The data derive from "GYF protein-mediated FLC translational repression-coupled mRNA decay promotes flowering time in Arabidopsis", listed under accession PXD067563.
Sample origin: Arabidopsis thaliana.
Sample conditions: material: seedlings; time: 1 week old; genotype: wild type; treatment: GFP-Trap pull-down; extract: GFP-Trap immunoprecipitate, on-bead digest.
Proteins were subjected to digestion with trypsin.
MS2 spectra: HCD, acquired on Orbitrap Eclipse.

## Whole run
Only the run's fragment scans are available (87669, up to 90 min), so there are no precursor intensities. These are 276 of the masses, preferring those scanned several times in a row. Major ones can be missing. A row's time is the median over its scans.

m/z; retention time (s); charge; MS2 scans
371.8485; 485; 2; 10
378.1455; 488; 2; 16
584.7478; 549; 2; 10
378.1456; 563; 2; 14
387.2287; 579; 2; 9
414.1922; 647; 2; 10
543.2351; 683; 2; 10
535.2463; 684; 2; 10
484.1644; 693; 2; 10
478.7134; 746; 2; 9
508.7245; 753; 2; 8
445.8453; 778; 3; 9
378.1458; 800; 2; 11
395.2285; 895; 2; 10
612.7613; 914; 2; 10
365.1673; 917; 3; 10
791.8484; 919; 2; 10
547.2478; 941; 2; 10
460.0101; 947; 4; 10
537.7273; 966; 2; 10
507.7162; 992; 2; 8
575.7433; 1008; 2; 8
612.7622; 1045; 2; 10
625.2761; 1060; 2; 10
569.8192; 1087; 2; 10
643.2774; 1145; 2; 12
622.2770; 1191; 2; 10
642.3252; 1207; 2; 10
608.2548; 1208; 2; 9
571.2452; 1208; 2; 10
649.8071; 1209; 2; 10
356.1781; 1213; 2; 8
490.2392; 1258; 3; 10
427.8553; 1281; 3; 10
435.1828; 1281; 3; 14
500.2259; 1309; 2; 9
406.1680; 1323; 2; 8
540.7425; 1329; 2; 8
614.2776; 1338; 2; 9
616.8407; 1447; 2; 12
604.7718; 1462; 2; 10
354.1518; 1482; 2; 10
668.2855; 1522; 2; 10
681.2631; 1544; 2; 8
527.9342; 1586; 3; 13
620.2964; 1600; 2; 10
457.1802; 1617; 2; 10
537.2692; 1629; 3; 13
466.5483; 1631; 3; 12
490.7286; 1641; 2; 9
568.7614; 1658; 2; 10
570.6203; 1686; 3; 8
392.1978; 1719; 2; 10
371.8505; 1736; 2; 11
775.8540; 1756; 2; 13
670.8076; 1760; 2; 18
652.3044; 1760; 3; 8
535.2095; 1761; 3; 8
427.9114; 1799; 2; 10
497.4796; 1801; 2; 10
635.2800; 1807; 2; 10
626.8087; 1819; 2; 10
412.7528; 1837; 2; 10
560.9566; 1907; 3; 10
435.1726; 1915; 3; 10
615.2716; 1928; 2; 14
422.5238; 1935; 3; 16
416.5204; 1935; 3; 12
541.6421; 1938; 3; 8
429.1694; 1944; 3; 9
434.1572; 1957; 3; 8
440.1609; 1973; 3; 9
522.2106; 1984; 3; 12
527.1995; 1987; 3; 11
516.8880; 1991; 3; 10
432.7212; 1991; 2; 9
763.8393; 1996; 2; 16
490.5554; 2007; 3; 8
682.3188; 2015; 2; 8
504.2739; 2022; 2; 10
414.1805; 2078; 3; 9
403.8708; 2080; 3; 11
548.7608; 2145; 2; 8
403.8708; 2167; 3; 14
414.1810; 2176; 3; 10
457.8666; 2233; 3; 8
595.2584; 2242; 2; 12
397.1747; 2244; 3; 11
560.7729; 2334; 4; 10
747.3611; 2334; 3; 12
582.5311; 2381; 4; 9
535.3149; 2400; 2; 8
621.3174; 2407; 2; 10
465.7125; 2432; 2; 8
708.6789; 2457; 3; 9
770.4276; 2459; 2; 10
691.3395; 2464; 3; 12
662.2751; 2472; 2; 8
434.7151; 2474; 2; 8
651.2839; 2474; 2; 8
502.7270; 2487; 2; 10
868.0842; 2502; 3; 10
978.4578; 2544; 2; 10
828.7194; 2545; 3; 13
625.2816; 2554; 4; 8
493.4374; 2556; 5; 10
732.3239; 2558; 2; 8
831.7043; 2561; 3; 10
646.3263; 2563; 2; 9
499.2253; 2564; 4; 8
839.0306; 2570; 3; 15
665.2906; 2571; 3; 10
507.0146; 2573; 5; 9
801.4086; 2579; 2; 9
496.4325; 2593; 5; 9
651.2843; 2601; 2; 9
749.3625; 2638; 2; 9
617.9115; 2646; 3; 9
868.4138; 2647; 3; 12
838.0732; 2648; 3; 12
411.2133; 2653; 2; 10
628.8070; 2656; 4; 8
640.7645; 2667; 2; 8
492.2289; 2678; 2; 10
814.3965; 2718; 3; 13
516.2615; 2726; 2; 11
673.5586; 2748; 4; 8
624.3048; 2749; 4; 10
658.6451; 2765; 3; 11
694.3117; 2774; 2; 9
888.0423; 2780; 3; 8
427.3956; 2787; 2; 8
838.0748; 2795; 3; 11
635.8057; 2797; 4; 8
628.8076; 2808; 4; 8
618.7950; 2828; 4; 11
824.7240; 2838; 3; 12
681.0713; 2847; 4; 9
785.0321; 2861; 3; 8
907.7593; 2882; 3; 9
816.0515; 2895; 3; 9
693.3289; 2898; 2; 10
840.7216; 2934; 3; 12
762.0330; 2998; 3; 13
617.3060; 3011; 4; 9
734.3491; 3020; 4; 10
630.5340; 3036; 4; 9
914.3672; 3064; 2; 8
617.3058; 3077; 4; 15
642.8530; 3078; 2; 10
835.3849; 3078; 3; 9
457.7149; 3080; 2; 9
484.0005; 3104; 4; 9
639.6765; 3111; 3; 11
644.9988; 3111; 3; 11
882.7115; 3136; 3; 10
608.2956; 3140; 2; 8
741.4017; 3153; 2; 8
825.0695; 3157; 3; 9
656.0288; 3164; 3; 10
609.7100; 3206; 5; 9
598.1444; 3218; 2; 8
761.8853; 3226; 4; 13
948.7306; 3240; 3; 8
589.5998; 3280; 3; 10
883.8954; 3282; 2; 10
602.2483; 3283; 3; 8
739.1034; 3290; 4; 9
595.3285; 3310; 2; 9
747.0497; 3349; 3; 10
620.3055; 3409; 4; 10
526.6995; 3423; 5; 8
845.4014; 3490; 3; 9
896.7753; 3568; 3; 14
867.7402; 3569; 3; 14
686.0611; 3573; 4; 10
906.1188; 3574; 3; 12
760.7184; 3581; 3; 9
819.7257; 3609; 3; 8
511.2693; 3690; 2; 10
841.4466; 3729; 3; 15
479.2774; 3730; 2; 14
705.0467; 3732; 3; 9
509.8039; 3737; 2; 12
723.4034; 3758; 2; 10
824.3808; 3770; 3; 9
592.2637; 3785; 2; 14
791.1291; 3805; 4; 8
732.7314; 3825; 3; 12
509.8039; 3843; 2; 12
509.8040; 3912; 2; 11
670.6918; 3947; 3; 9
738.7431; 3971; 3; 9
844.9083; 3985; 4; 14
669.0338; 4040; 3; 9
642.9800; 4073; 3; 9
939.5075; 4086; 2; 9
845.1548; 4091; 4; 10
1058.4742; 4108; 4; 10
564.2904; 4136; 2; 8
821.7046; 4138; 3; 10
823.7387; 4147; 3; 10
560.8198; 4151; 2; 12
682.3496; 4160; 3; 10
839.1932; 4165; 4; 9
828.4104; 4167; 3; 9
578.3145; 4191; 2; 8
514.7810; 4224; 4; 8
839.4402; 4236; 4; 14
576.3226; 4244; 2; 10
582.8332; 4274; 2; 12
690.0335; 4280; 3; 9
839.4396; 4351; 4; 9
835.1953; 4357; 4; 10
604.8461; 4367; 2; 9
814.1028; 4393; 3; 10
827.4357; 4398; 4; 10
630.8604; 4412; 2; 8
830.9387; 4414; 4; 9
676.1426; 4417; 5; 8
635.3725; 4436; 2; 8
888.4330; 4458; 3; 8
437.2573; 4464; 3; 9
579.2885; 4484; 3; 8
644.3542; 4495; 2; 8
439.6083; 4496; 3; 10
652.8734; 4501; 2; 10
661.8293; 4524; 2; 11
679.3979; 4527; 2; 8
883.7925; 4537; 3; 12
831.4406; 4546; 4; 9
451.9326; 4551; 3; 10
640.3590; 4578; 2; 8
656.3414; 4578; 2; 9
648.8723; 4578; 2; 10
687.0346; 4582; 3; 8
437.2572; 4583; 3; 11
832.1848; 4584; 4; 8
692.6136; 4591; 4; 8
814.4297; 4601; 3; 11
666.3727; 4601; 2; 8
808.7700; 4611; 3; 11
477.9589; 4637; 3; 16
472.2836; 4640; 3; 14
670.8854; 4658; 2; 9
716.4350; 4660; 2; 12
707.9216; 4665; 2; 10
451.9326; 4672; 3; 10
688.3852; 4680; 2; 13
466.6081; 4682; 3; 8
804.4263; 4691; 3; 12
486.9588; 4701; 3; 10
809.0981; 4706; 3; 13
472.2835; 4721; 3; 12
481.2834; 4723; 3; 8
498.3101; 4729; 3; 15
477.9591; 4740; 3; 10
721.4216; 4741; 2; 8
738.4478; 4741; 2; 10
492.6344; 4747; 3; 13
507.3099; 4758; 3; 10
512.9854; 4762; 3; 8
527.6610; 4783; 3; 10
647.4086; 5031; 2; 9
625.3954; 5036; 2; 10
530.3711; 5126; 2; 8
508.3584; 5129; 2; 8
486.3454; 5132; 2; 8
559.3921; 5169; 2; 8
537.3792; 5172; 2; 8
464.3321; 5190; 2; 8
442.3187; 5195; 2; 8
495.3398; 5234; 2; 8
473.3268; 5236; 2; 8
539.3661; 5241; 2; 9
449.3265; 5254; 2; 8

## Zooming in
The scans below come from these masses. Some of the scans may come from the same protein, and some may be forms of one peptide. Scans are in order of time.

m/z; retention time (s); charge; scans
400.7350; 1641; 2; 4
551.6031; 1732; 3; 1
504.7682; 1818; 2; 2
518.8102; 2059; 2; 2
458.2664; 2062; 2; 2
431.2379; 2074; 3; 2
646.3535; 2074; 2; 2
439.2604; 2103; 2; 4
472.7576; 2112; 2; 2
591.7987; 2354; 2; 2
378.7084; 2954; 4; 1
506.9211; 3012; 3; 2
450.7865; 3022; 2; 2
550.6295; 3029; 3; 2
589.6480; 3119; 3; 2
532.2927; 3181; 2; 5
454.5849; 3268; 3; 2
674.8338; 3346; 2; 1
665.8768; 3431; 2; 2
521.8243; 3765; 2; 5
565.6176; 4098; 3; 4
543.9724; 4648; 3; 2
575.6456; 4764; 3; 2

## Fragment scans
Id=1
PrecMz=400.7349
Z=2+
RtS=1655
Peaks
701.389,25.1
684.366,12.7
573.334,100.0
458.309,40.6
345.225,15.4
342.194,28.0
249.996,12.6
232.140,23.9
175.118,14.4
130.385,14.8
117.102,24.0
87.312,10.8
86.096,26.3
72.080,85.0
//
Best hit: VQDLLGR
Certainty: 99%
Other contenders: none
Fragment assignments: {"175.118": "y1", "232.140": "y2", "345.225": "y3", "458.309": "y4", "573.334": "y5", "701.389": "y6", "684.366": "y6-NH3", "342.194": "y6-H2O^2", "72.080": "imm. V", "86.096": "imm. L/I"}

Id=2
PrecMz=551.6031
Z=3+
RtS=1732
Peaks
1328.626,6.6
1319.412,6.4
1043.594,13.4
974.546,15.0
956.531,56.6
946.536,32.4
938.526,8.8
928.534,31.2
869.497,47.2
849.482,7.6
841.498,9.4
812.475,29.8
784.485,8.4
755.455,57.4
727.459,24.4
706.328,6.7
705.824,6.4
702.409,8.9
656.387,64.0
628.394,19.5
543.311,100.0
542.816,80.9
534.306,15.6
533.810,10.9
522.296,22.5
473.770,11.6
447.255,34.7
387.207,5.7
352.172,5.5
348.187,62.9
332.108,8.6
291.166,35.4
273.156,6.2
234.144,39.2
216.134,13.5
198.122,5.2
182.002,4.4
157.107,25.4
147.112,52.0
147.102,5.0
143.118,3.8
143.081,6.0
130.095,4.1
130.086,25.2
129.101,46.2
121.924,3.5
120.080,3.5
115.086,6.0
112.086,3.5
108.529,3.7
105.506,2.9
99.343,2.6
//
Best hit: unknown
Part of the spectrum fits: RPFAAIVGGSK, 2+, precursor 551.82. Ions: y1 147.112, y2 234.144, y3 291.166, y4 348.187, y5 447.255, b6 656.387, b7 755.455, b8 812.475, y9 849.482, b9 869.497, y10 946.536, b10 956.531

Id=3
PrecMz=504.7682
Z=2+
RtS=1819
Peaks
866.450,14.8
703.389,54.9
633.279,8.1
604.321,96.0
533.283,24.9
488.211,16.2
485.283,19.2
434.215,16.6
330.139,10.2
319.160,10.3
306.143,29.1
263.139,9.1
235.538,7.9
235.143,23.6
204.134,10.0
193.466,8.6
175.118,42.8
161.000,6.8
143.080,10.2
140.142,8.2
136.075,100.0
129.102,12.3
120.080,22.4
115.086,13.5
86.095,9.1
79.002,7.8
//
Best hit: AAYVAVMQR
Certainty: 99%
Other contenders: none
Fragment assignments: {"175.118": "y1", "434.215": "y3", "533.283": "y4", "604.321": "y5", "703.389": "y6", "866.450": "y7", "143.080": "b2", "306.143": "b3", "115.086": "a2", "235.143": "int. YV-CO", "263.139": "int. YV", "136.075": "imm. Y"}

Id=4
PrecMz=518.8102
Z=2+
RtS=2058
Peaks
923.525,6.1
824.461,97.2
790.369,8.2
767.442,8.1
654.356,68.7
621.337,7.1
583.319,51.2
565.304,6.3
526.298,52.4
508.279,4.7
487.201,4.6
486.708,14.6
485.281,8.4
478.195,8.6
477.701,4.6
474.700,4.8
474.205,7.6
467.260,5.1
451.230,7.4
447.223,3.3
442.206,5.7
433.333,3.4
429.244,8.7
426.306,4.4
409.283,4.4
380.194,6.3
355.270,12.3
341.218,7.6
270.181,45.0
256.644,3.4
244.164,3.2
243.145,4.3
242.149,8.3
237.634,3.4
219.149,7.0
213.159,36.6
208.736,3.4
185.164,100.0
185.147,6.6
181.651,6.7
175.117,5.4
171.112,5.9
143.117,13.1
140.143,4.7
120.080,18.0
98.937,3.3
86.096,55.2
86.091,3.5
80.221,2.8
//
Best hit: LVGLAGPPGAGK
Certainty: 99%
Other contenders: none
Fragment assignments: {"429.244": "y5", "526.298": "y6", "583.319": "y7", "654.356": "y8", "767.442": "y9", "824.461": "y10", "923.525": "y11", "213.159": "b2", "270.181": "b3", "185.164": "a2", "143.117": "int. GL-CO", "171.112": "int. GL", "242.149": "int. GLA", "341.218": "int. VGLA", "380.194": "int. PPGAG", "86.096": "imm. L/I"}

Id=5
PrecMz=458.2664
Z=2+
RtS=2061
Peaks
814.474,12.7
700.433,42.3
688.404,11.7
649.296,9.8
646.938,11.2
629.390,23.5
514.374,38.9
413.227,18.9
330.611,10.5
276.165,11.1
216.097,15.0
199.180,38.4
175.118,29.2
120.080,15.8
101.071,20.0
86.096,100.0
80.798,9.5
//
Best hit: TNADLLIR
Certainty: 99%
Other contenders: none
Fragment assignments: {"175.118": "y1", "514.374": "y4", "629.390": "y5", "700.433": "y6", "814.474": "y7", "216.097": "b2", "86.096": "imm. L/I"}

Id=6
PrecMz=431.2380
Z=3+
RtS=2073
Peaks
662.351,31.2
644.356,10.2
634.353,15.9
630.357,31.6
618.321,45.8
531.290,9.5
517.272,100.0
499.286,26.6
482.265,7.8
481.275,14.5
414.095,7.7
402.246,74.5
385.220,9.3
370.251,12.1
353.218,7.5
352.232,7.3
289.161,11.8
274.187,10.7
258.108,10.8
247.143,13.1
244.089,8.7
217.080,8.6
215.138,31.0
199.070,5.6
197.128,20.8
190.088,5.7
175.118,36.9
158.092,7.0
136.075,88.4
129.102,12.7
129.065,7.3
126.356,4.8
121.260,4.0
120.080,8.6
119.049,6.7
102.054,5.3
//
Best hit: KLQEYLDQVR
Certainty: 99%
Other contenders: none
Fragment assignments: {"175.118": "y1", "274.187": "y2", "402.246": "y3", "517.272": "y4", "630.357": "y5", "499.286": "b4", "662.351": "b5", "158.092": "y1-NH3", "385.220": "y3-NH3", "352.232": "b3-H2O", "353.218": "b3-NH3", "481.275": "b4-H2O", "482.265": "b4-NH3", "634.353": "a5", "258.108": "int. QE", "102.054": "imm. E", "136.075": "imm. Y"}

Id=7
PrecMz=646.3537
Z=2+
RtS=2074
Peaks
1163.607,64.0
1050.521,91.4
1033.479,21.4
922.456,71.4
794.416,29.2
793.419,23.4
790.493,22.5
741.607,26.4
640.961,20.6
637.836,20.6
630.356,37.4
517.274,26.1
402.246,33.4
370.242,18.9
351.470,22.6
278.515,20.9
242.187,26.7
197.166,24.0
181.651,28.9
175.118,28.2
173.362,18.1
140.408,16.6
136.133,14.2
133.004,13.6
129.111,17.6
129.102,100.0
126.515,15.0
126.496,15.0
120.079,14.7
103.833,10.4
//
The same neutral mass as scan 6, in a different charge state and at about the same time. Shared peaks include that scan's y1, y3, y4 and y5.
Best hit: KLQEYLDQVR
Certainty: 99%
Other contenders: none
Fragment assignments: {"175.118": "y1", "402.246": "y3", "517.274": "y4", "630.356": "y5", "793.419": "y6", "922.456": "y7", "1050.521": "y8", "1163.607": "y9", "242.187": "b2", "370.242": "b3", "637.836": "p-NH3^2"}

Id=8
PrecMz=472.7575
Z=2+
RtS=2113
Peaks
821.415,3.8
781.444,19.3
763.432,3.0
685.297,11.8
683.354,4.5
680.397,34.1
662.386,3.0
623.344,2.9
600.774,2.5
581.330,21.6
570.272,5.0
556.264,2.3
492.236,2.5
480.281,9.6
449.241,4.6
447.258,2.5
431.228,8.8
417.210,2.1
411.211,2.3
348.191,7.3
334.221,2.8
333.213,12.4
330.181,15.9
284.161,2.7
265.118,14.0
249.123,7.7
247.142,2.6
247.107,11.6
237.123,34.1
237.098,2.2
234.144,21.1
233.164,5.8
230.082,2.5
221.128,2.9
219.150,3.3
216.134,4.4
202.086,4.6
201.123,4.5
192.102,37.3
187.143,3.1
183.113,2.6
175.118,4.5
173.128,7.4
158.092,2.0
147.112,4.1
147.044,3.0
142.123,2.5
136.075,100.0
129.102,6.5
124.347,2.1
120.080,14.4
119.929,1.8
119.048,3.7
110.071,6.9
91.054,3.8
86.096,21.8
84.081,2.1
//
Best hit: YTVTFVSK
Certainty: 99%
Other contenders: none
Fragment assignments: {"147.112": "y1", "234.144": "y2", "333.213": "y3", "480.281": "y4", "581.330": "y5", "680.397": "y6", "781.444": "y7", "265.118": "b2", "129.102": "y1-H2O", "216.134": "y2-H2O", "662.386": "y6-H2O", "763.432": "y7-H2O", "247.107": "b2-H2O", "237.123": "a2", "173.128": "int. TV-CO", "183.113": "int. TV-H2O", "201.123": "int. TV", "219.150": "int. FV-CO", "221.128": "int. TF-CO", "247.142": "int. FV", "249.123": "int. TF", "330.181": "int. VTF-H2O", "348.191": "int. VTF", "447.258": "int. VTFV", "449.241": "int. TVTF", "84.081": "imm. K-NH3", "120.080": "imm. F", "136.075": "imm. Y"}

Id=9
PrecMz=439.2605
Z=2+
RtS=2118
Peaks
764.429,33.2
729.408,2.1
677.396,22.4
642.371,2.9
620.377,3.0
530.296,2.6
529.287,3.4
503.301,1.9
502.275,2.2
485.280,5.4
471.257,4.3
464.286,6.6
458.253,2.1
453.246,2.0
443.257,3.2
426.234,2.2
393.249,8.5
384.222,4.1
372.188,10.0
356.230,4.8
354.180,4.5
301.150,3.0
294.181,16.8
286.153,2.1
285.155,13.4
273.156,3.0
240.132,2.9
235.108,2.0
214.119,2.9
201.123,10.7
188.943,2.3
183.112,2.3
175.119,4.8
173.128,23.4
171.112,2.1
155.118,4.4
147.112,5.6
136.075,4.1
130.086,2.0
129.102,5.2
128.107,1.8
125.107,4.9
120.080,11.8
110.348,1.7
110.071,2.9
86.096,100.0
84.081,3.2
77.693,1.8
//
Best hit: LSGGVAVFK
Certainty: 99%
Other contenders: none
Fragment assignments: {"147.112": "y1", "294.181": "y2", "393.249": "y3", "464.286": "y4", "620.377": "y6", "677.396": "y7", "764.429": "y8", "201.123": "b2", "129.102": "y1-H2O", "130.086": "y1-NH3", "183.112": "b2-H2O", "240.132": "b3-H2O", "173.128": "a2", "171.112": "int. VA", "214.119": "int. GGV", "285.155": "int. GGVA", "301.150": "int. SGGV", "84.081": "imm. K-NH3", "86.096": "imm. L/I", "120.080": "imm. F"}

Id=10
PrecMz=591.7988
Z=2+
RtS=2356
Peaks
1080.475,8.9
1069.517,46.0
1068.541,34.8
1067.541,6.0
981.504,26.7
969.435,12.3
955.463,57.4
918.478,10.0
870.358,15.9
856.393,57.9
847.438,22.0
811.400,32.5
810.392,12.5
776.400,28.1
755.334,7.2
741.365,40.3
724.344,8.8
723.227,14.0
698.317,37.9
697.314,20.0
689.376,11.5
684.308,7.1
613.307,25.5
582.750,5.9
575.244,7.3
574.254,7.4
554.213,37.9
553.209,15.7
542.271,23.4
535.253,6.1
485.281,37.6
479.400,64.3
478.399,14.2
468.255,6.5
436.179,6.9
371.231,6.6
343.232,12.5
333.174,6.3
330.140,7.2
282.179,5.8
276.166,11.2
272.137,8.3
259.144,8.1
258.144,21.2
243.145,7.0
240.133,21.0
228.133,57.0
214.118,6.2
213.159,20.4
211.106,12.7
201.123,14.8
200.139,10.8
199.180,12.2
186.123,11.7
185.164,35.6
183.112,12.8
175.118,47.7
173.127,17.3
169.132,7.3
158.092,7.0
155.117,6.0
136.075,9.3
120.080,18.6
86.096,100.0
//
Best hit: INVDQAGFYR
Certainty: 99%
Other contenders: none
Fragment assignments: {"175.118": "y1", "542.271": "y4", "613.307": "y5", "741.365": "y6", "856.393": "y7", "955.463": "y8", "1069.517": "y9", "535.253": "y9^2", "228.133": "b2", "158.092": "y1-NH3", "724.344": "y6-NH3", "211.106": "b2-NH3", "200.139": "a2", "186.123": "int. NV-CO", "214.118": "int. NV", "86.096": "imm. L/I", "120.080": "imm. F", "136.075": "imm. Y"}
Likely interfering peptide: ISGLIYEETR, 2+, precursor 590.81. Ions: b2 201.123, b3 258.144, y2 276.166, b4 371.231, y5 697.314, y6 810.392, y9 1067.541

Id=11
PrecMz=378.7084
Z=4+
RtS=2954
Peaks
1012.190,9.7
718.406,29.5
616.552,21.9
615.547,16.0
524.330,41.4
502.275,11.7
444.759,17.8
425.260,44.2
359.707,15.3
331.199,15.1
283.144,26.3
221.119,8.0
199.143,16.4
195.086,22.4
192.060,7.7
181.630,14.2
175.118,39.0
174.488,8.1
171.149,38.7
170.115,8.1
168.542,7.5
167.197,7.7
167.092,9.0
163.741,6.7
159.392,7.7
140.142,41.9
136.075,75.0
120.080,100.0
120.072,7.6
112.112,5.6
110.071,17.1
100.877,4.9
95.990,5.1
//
Best hit: VVFYDGLGHVLHR
Certainty: 99%
Other contenders: none
Fragment assignments: {"175.118": "y1", "425.260": "y3", "524.330": "y4", "331.199": "y5^2", "718.406": "y6", "359.707": "y6^2", "444.759": "y8^2", "502.275": "y9^2", "199.143": "b2", "171.149": "a2", "167.092": "int. GH-CO", "195.086": "int. GH", "110.071": "imm. H", "120.080": "imm. F", "136.075": "imm. Y"}

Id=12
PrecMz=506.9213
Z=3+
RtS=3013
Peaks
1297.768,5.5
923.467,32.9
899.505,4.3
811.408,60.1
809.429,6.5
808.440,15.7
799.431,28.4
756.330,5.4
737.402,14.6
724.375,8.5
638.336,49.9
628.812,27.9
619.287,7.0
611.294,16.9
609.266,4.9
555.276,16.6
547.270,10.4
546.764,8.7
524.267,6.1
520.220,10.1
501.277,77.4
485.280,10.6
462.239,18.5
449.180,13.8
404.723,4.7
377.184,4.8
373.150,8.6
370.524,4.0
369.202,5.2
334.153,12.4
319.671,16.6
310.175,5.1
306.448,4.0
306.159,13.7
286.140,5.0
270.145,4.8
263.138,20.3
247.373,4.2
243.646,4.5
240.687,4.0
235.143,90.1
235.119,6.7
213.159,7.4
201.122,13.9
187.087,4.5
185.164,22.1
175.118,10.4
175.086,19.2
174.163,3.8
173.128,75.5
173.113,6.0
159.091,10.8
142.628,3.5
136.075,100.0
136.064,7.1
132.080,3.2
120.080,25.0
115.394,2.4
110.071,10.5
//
Best hit: YVFWDAVHPTQR
Certainty: 99%
Other contenders: none
Fragment assignments: {"175.118": "y1", "501.277": "y4", "638.336": "y5", "319.671": "y5^2", "737.402": "y6", "369.202": "y6^2", "808.440": "y7", "404.723": "y7^2", "923.467": "y8", "462.239": "y8^2", "555.276": "y9^2", "628.812": "y10^2", "263.138": "b2", "546.764": "y9-NH3^2", "235.143": "a2", "235.119": "int. HP", "286.140": "int. DAV", "306.159": "int. FW-CO", "334.153": "int. FW", "373.150": "int. WDA", "449.180": "int. FWD", "520.220": "int. FWDA", "110.071": "imm. H", "120.080": "imm. F", "136.075": "imm. Y", "159.091": "imm. W", "547.270": "y9-NH3^2 13C"}

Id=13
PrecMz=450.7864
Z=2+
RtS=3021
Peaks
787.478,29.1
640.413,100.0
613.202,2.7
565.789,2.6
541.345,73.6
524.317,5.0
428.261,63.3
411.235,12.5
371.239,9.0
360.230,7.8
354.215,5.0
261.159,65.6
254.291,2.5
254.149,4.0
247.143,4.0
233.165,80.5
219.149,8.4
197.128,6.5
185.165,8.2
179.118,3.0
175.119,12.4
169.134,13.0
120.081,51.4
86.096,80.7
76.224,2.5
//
Best hit: IFVIGPVR
Certainty: 99%
Other contenders: none
Fragment assignments: {"175.119": "y1", "371.239": "y3", "428.261": "y4", "541.345": "y5", "640.413": "y6", "787.478": "y7", "261.159": "b2", "360.230": "b3", "354.215": "y3-NH3", "411.235": "y4-NH3", "524.317": "y5-NH3", "233.165": "a2", "169.134": "int. PV-CO", "197.128": "int. PV", "219.149": "int. FV-CO", "247.143": "int. FV", "254.149": "int. GPV", "86.096": "imm. L/I", "120.081": "imm. F"}

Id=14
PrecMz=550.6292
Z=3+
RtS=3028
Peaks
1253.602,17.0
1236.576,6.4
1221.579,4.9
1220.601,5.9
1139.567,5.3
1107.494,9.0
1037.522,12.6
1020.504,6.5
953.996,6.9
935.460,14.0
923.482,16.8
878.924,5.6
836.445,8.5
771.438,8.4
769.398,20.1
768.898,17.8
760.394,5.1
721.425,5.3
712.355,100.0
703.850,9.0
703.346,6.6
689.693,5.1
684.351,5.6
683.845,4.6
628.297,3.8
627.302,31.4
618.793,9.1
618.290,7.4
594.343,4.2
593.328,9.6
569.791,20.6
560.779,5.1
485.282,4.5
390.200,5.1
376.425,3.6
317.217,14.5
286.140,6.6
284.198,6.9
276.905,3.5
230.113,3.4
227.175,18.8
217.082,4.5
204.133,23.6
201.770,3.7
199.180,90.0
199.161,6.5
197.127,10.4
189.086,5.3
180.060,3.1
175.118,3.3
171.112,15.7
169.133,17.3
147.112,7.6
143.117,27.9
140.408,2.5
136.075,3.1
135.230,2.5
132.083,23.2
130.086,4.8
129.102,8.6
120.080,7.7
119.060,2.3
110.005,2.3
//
Best hit: IIGIDTNSDKFELGK
Certainty: 99%
Other contenders: none
Fragment assignments: {"147.112": "y1", "204.133": "y2", "317.217": "y3", "593.328": "y5", "721.425": "y6", "836.445": "y7", "923.482": "y8", "1037.522": "y9", "569.791": "y10^2", "1253.602": "y11", "627.302": "y11^2", "683.845": "y12^2", "712.355": "y13^2", "768.898": "y14^2", "227.175": "b2", "284.198": "b3", "129.102": "y1-H2O", "130.086": "y1-NH3", "1020.504": "y9-NH3", "560.779": "y10-H2O^2", "1236.576": "y11-NH3", "618.793": "y11-NH3^2", "703.346": "y13-H2O^2", "199.180": "a2", "143.117": "int. IG-CO", "171.112": "int. IG", "189.086": "int. DT-CO", "217.082": "int. DT", "286.140": "int. GID", "390.200": "int. FEL", "120.080": "imm. F", "684.351": "y12^2 13C", "703.850": "y13-H2O^2 13C", "769.398": "y14^2 13C"}

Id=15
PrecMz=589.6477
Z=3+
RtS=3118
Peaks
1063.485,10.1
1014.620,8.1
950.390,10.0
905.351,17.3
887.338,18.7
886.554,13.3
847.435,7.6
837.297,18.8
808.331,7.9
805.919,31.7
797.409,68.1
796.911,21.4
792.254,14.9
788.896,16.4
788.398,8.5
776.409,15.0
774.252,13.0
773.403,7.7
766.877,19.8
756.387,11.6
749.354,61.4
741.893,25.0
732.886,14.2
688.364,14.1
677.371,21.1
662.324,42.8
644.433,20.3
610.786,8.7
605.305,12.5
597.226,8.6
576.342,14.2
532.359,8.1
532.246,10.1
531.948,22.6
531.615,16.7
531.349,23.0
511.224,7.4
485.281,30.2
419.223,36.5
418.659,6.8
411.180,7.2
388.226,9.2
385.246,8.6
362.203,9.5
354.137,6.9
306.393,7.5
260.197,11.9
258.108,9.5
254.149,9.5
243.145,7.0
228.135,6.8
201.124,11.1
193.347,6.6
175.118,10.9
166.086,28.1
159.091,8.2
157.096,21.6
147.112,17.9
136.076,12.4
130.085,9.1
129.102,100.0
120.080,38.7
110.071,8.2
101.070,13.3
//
Best hit: GVQEDSHQEIISALIK
Certainty: 99%
Other contenders: none
Fragment assignments: {"147.112": "y1", "260.197": "y2", "531.349": "y5", "644.433": "y6", "886.554": "y8", "1014.620": "y9", "576.342": "y10^2", "677.371": "y12^2", "741.893": "y13^2", "805.919": "y14^2", "157.096": "b2", "662.324": "b12^2", "130.085": "y1-NH3", "732.886": "y13-H2O^2", "796.911": "y14-H2O^2", "797.409": "y14-NH3^2", "511.224": "b5-H2O", "129.102": "a2", "201.124": "int. IS", "228.135": "int. VQ", "258.108": "int. QE", "385.246": "int. IISA", "101.070": "imm. Q", "110.071": "imm. H"}

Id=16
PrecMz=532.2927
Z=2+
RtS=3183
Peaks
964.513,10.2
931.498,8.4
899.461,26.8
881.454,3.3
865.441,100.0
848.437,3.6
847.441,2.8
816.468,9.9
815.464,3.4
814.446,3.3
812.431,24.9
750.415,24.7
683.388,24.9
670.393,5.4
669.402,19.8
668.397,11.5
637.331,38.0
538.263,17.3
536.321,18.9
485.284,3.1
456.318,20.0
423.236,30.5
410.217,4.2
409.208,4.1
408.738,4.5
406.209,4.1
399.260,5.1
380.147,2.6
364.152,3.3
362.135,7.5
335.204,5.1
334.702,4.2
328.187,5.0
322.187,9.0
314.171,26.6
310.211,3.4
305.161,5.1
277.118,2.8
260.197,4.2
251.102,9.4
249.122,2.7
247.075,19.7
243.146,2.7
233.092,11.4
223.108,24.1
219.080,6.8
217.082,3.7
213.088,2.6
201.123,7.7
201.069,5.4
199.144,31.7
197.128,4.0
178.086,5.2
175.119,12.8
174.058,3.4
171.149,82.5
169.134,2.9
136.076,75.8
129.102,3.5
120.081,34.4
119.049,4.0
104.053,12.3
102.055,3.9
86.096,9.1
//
Best hit: VVDIVDTFR
Certainty: 99%
Other contenders: none
Fragment assignments: {"175.119": "y1", "322.187": "y2", "423.236": "y3", "538.263": "y4", "637.331": "y5", "750.415": "y6", "865.441": "y7", "964.513": "y8", "199.144": "b2", "314.171": "b3", "305.161": "y2-NH3", "406.209": "y3-NH3", "171.149": "a2", "217.082": "int. DT", "249.122": "int. TF", "328.187": "int. VDI", "364.152": "int. DTF", "86.096": "imm. L/I", "120.081": "imm. F"}
Likely interfering peptide: YSEFLTFR, 2+, precursor 531.77. Ions: b2 251.102, b3 380.147, y4 536.321, y5 683.388, y6 812.431, y7 899.461

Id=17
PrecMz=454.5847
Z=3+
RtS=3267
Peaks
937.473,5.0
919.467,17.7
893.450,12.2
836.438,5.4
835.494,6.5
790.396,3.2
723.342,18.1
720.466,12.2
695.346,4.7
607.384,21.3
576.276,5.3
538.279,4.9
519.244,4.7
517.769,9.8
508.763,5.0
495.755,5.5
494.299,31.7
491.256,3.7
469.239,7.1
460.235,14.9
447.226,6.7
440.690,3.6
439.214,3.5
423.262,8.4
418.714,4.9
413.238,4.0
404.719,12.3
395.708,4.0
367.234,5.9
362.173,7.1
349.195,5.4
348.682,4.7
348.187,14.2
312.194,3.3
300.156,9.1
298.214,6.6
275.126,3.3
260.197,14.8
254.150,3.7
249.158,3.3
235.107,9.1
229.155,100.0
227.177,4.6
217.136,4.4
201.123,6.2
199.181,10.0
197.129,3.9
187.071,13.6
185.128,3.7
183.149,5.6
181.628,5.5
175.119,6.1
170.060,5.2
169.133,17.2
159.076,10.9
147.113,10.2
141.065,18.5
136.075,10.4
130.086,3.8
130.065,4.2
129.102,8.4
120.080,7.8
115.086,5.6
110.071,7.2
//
Best hit: LMHHGFITPVPL
Certainty: 99%
Other contenders: none
Fragment assignments: {"229.155": "y2", "519.244": "b4", "576.276": "b5", "723.342": "b6", "362.173": "b6^2", "836.438": "b7", "418.714": "b7^2", "937.473": "b8", "469.239": "b8^2", "517.769": "b9^2", "919.467": "b8-H2O", "460.235": "b8-H2O^2", "508.763": "b9-H2O^2", "217.136": "a2", "491.256": "a4", "695.346": "a6", "312.194": "int. ITP", "110.071": "imm. H", "120.080": "imm. F"}

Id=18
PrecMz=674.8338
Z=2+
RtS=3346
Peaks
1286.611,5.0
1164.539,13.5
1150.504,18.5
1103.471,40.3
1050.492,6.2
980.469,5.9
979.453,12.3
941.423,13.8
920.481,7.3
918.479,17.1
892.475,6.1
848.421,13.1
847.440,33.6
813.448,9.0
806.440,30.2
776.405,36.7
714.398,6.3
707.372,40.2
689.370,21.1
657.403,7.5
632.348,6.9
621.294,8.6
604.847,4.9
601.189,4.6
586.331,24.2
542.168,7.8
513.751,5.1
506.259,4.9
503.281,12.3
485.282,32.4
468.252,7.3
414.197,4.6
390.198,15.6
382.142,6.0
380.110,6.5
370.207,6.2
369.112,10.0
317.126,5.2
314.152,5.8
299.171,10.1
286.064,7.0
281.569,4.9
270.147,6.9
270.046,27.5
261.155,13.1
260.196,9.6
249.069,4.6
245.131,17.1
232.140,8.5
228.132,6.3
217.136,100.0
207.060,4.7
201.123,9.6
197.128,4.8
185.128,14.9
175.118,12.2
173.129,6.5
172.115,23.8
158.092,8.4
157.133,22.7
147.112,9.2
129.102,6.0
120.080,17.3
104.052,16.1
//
Best hit: ALNAMNLDMDIK
Certainty: 99%
Other contenders: none
Fragment assignments: {"147.112": "y1", "260.196": "y2", "506.259": "y4", "621.294": "y5", "848.421": "y7", "979.453": "y8", "1050.492": "y9", "1164.539": "y10", "185.128": "b2", "299.171": "b3", "370.207": "b4", "129.102": "y1-H2O", "157.133": "a2", "104.052": "imm. M"}

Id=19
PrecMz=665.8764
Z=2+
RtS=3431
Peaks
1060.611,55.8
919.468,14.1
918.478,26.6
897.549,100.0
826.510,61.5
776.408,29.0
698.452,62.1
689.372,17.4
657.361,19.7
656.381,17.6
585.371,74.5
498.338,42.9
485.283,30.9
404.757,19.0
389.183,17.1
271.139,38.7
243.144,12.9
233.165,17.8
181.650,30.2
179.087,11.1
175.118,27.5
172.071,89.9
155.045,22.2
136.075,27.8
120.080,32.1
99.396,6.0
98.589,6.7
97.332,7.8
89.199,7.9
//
Best hit: GNVYAQLSPILR
Certainty: 99%
Other contenders: none
Fragment assignments: {"175.118": "y1", "498.338": "y4", "585.371": "y5", "698.452": "y6", "826.510": "y7", "897.549": "y8", "1060.611": "y9", "172.071": "b2", "271.139": "b3", "404.757": "y7-H2O^2", "155.045": "b2-NH3", "243.144": "a3", "657.361": "p-NH3^2", "136.075": "imm. Y"}

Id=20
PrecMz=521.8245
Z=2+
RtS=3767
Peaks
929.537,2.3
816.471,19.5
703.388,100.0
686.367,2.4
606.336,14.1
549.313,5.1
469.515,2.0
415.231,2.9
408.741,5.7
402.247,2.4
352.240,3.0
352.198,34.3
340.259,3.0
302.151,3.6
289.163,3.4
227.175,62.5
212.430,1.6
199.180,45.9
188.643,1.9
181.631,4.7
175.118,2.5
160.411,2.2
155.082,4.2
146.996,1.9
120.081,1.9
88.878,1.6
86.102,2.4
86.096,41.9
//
Best hit: IIIPGFIGGR
Certainty: 99%
Other contenders: none
Fragment assignments: {"175.118": "y1", "289.163": "y3", "402.247": "y4", "549.313": "y5", "606.336": "y6", "703.388": "y7", "352.198": "y7^2", "816.471": "y8", "408.741": "y8^2", "227.175": "b2", "340.259": "b3", "686.367": "y7-NH3", "199.180": "a2", "155.082": "int. PG", "302.151": "int. PGF", "415.231": "int. IPGF", "86.096": "imm. L/I", "120.081": "imm. F"}

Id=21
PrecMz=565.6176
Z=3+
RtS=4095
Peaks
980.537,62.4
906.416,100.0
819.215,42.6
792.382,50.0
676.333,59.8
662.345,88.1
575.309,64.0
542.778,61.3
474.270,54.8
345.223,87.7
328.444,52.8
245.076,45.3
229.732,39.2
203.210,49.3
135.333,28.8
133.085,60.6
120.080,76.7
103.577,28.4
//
Best hit: IWTQFLDESTEGLR
Certainty: 90%
Other contenders: none
Fragment assignments: {"345.223": "y3", "474.270": "y4", "575.309": "y5", "662.345": "y6", "906.416": "y8", "676.333": "b5", "245.076": "int. DE", "120.080": "imm. F"}

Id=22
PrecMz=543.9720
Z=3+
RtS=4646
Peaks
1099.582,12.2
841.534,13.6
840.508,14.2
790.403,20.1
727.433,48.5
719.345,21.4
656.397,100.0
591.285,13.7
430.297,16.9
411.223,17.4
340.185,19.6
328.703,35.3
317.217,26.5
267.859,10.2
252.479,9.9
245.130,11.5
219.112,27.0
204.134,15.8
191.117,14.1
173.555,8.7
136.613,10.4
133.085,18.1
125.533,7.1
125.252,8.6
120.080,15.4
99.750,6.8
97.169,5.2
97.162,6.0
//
Best hit: FAMLGAAGAIAPEILGK
Certainty: 99%
Other contenders: none
Fragment assignments: {"204.134": "y2", "317.217": "y3", "430.297": "y4", "656.397": "y6", "328.703": "y6^2", "727.433": "y7", "840.508": "y8", "219.112": "b2", "591.285": "b6", "719.345": "b8", "790.403": "b9", "191.117": "a2", "245.130": "int. ML", "340.185": "int. PEI", "411.223": "int. IAPE", "120.080": "imm. F"}

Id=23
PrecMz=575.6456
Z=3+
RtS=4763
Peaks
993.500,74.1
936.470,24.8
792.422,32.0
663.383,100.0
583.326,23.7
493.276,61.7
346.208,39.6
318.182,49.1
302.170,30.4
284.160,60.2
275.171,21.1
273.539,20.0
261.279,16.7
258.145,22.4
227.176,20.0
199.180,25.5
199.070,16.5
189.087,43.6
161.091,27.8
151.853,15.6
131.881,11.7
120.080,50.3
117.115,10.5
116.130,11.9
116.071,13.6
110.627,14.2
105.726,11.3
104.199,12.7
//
Best hit: STLLGFLGGSEGLFAQK
Certainty: 99%
Other contenders: none
Fragment assignments: {"275.171": "y2", "346.208": "y3", "493.276": "y4", "663.383": "y6", "792.422": "y7", "936.470": "y9", "993.500": "y10", "189.087": "b2", "302.170": "b3", "258.145": "y2-NH3", "284.160": "b3-H2O", "161.091": "a2", "199.180": "int. LL-CO", "227.176": "int. LL", "318.182": "int. LGF", "120.080": "imm. F"}

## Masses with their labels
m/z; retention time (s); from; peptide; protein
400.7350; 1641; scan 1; VQDLLGR; BXL1
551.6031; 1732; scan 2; unassigned; -
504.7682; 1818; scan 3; AAYVAVMQR; APM1
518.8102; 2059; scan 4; LVGLAGPPGAGK; hypothetical protein (A0A654EBB4)
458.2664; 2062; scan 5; TNADLLIR; hypothetical protein (A0A654EBB4)
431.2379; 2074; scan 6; KLQEYLDQVR; PFP-ALPHA1 (or a close relative)
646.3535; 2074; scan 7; KLQEYLDQVR; PFP-ALPHA1 (or a close relative)
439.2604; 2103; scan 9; LSGGVAVFK; At3g13860
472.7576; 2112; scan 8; YTVTFVSK; SBT1.8
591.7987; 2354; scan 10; INVDQAGFYR; APM1
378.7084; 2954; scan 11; VVFYDGLGHVLHR; PAP8
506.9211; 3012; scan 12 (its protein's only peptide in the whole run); YVFWDAVHPTQR; At5g45950 (rests on one peptide)
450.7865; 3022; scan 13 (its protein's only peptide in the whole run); IFVIGPVR; 3'-5' exonuclease domain-containing protein / K homology domain-containing protein / KH domain-containing protein (A0A654EXC5) (rests on one peptide)
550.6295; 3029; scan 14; IIGIDTNSDKFELGK; At1g22430
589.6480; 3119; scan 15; GVQEDSHQEIISALIK; glucan endo-1,3-beta-D-glucosidase (Q9LFT3)
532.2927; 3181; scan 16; VVDIVDTFR; TCTP1
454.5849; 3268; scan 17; LMHHGFITPVPL; NIA2 (or a close relative)
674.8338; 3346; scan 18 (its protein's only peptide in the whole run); ALNAMNLDMDIK; At4g13360 (rests on one peptide)
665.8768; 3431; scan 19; GNVYAQLSPILR; PAP8
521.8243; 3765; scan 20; IIIPGFIGGR; NIA2
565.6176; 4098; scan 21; IWTQFLDESTEGLR; APM1
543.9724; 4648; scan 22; FAMLGAAGAIAPEILGK; LHCA3
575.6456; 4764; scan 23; STLLGFLGGSEGLFAQK; PFP-ALPHA1

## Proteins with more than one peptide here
- Scans 3, 10 and 21: 3 peptides of Aminopeptidase M1 (APM1, Q8VZH2). These scans cover residues 350-363, 539-548 and 708-716 of its 879 residues.
- Scans 4 and 5: 2 peptides of hypothetical protein (At1g03030, A0A654EBB4). These scans cover residues 97-108 and 290-297 of its 301 residues.
- Scans 6, 7 and 23: 2 peptides of Pyrophosphate--fructose 6-phosphate 1-phosphotransferase subunit alpha 1 (PFP-ALPHA1, Q9SYP2). These scans cover residues 119-135 and 570-579 of its 614 residues. 1 of the peptides could also come from a close relative.
- Scans 11 and 19: 2 peptides of Purple acid phosphatase 8 (PAP8, Q8VYZ2). These scans cover residues 128-139 and 311-323 of its 335 residues.
- Scans 17 and 20: 2 peptides of Nitrate reductase [NADH] 2 (NIA2, P11035). These scans cover residues 129-140 and 300-309 of its 917 residues. 1 of the peptides could also come from a close relative.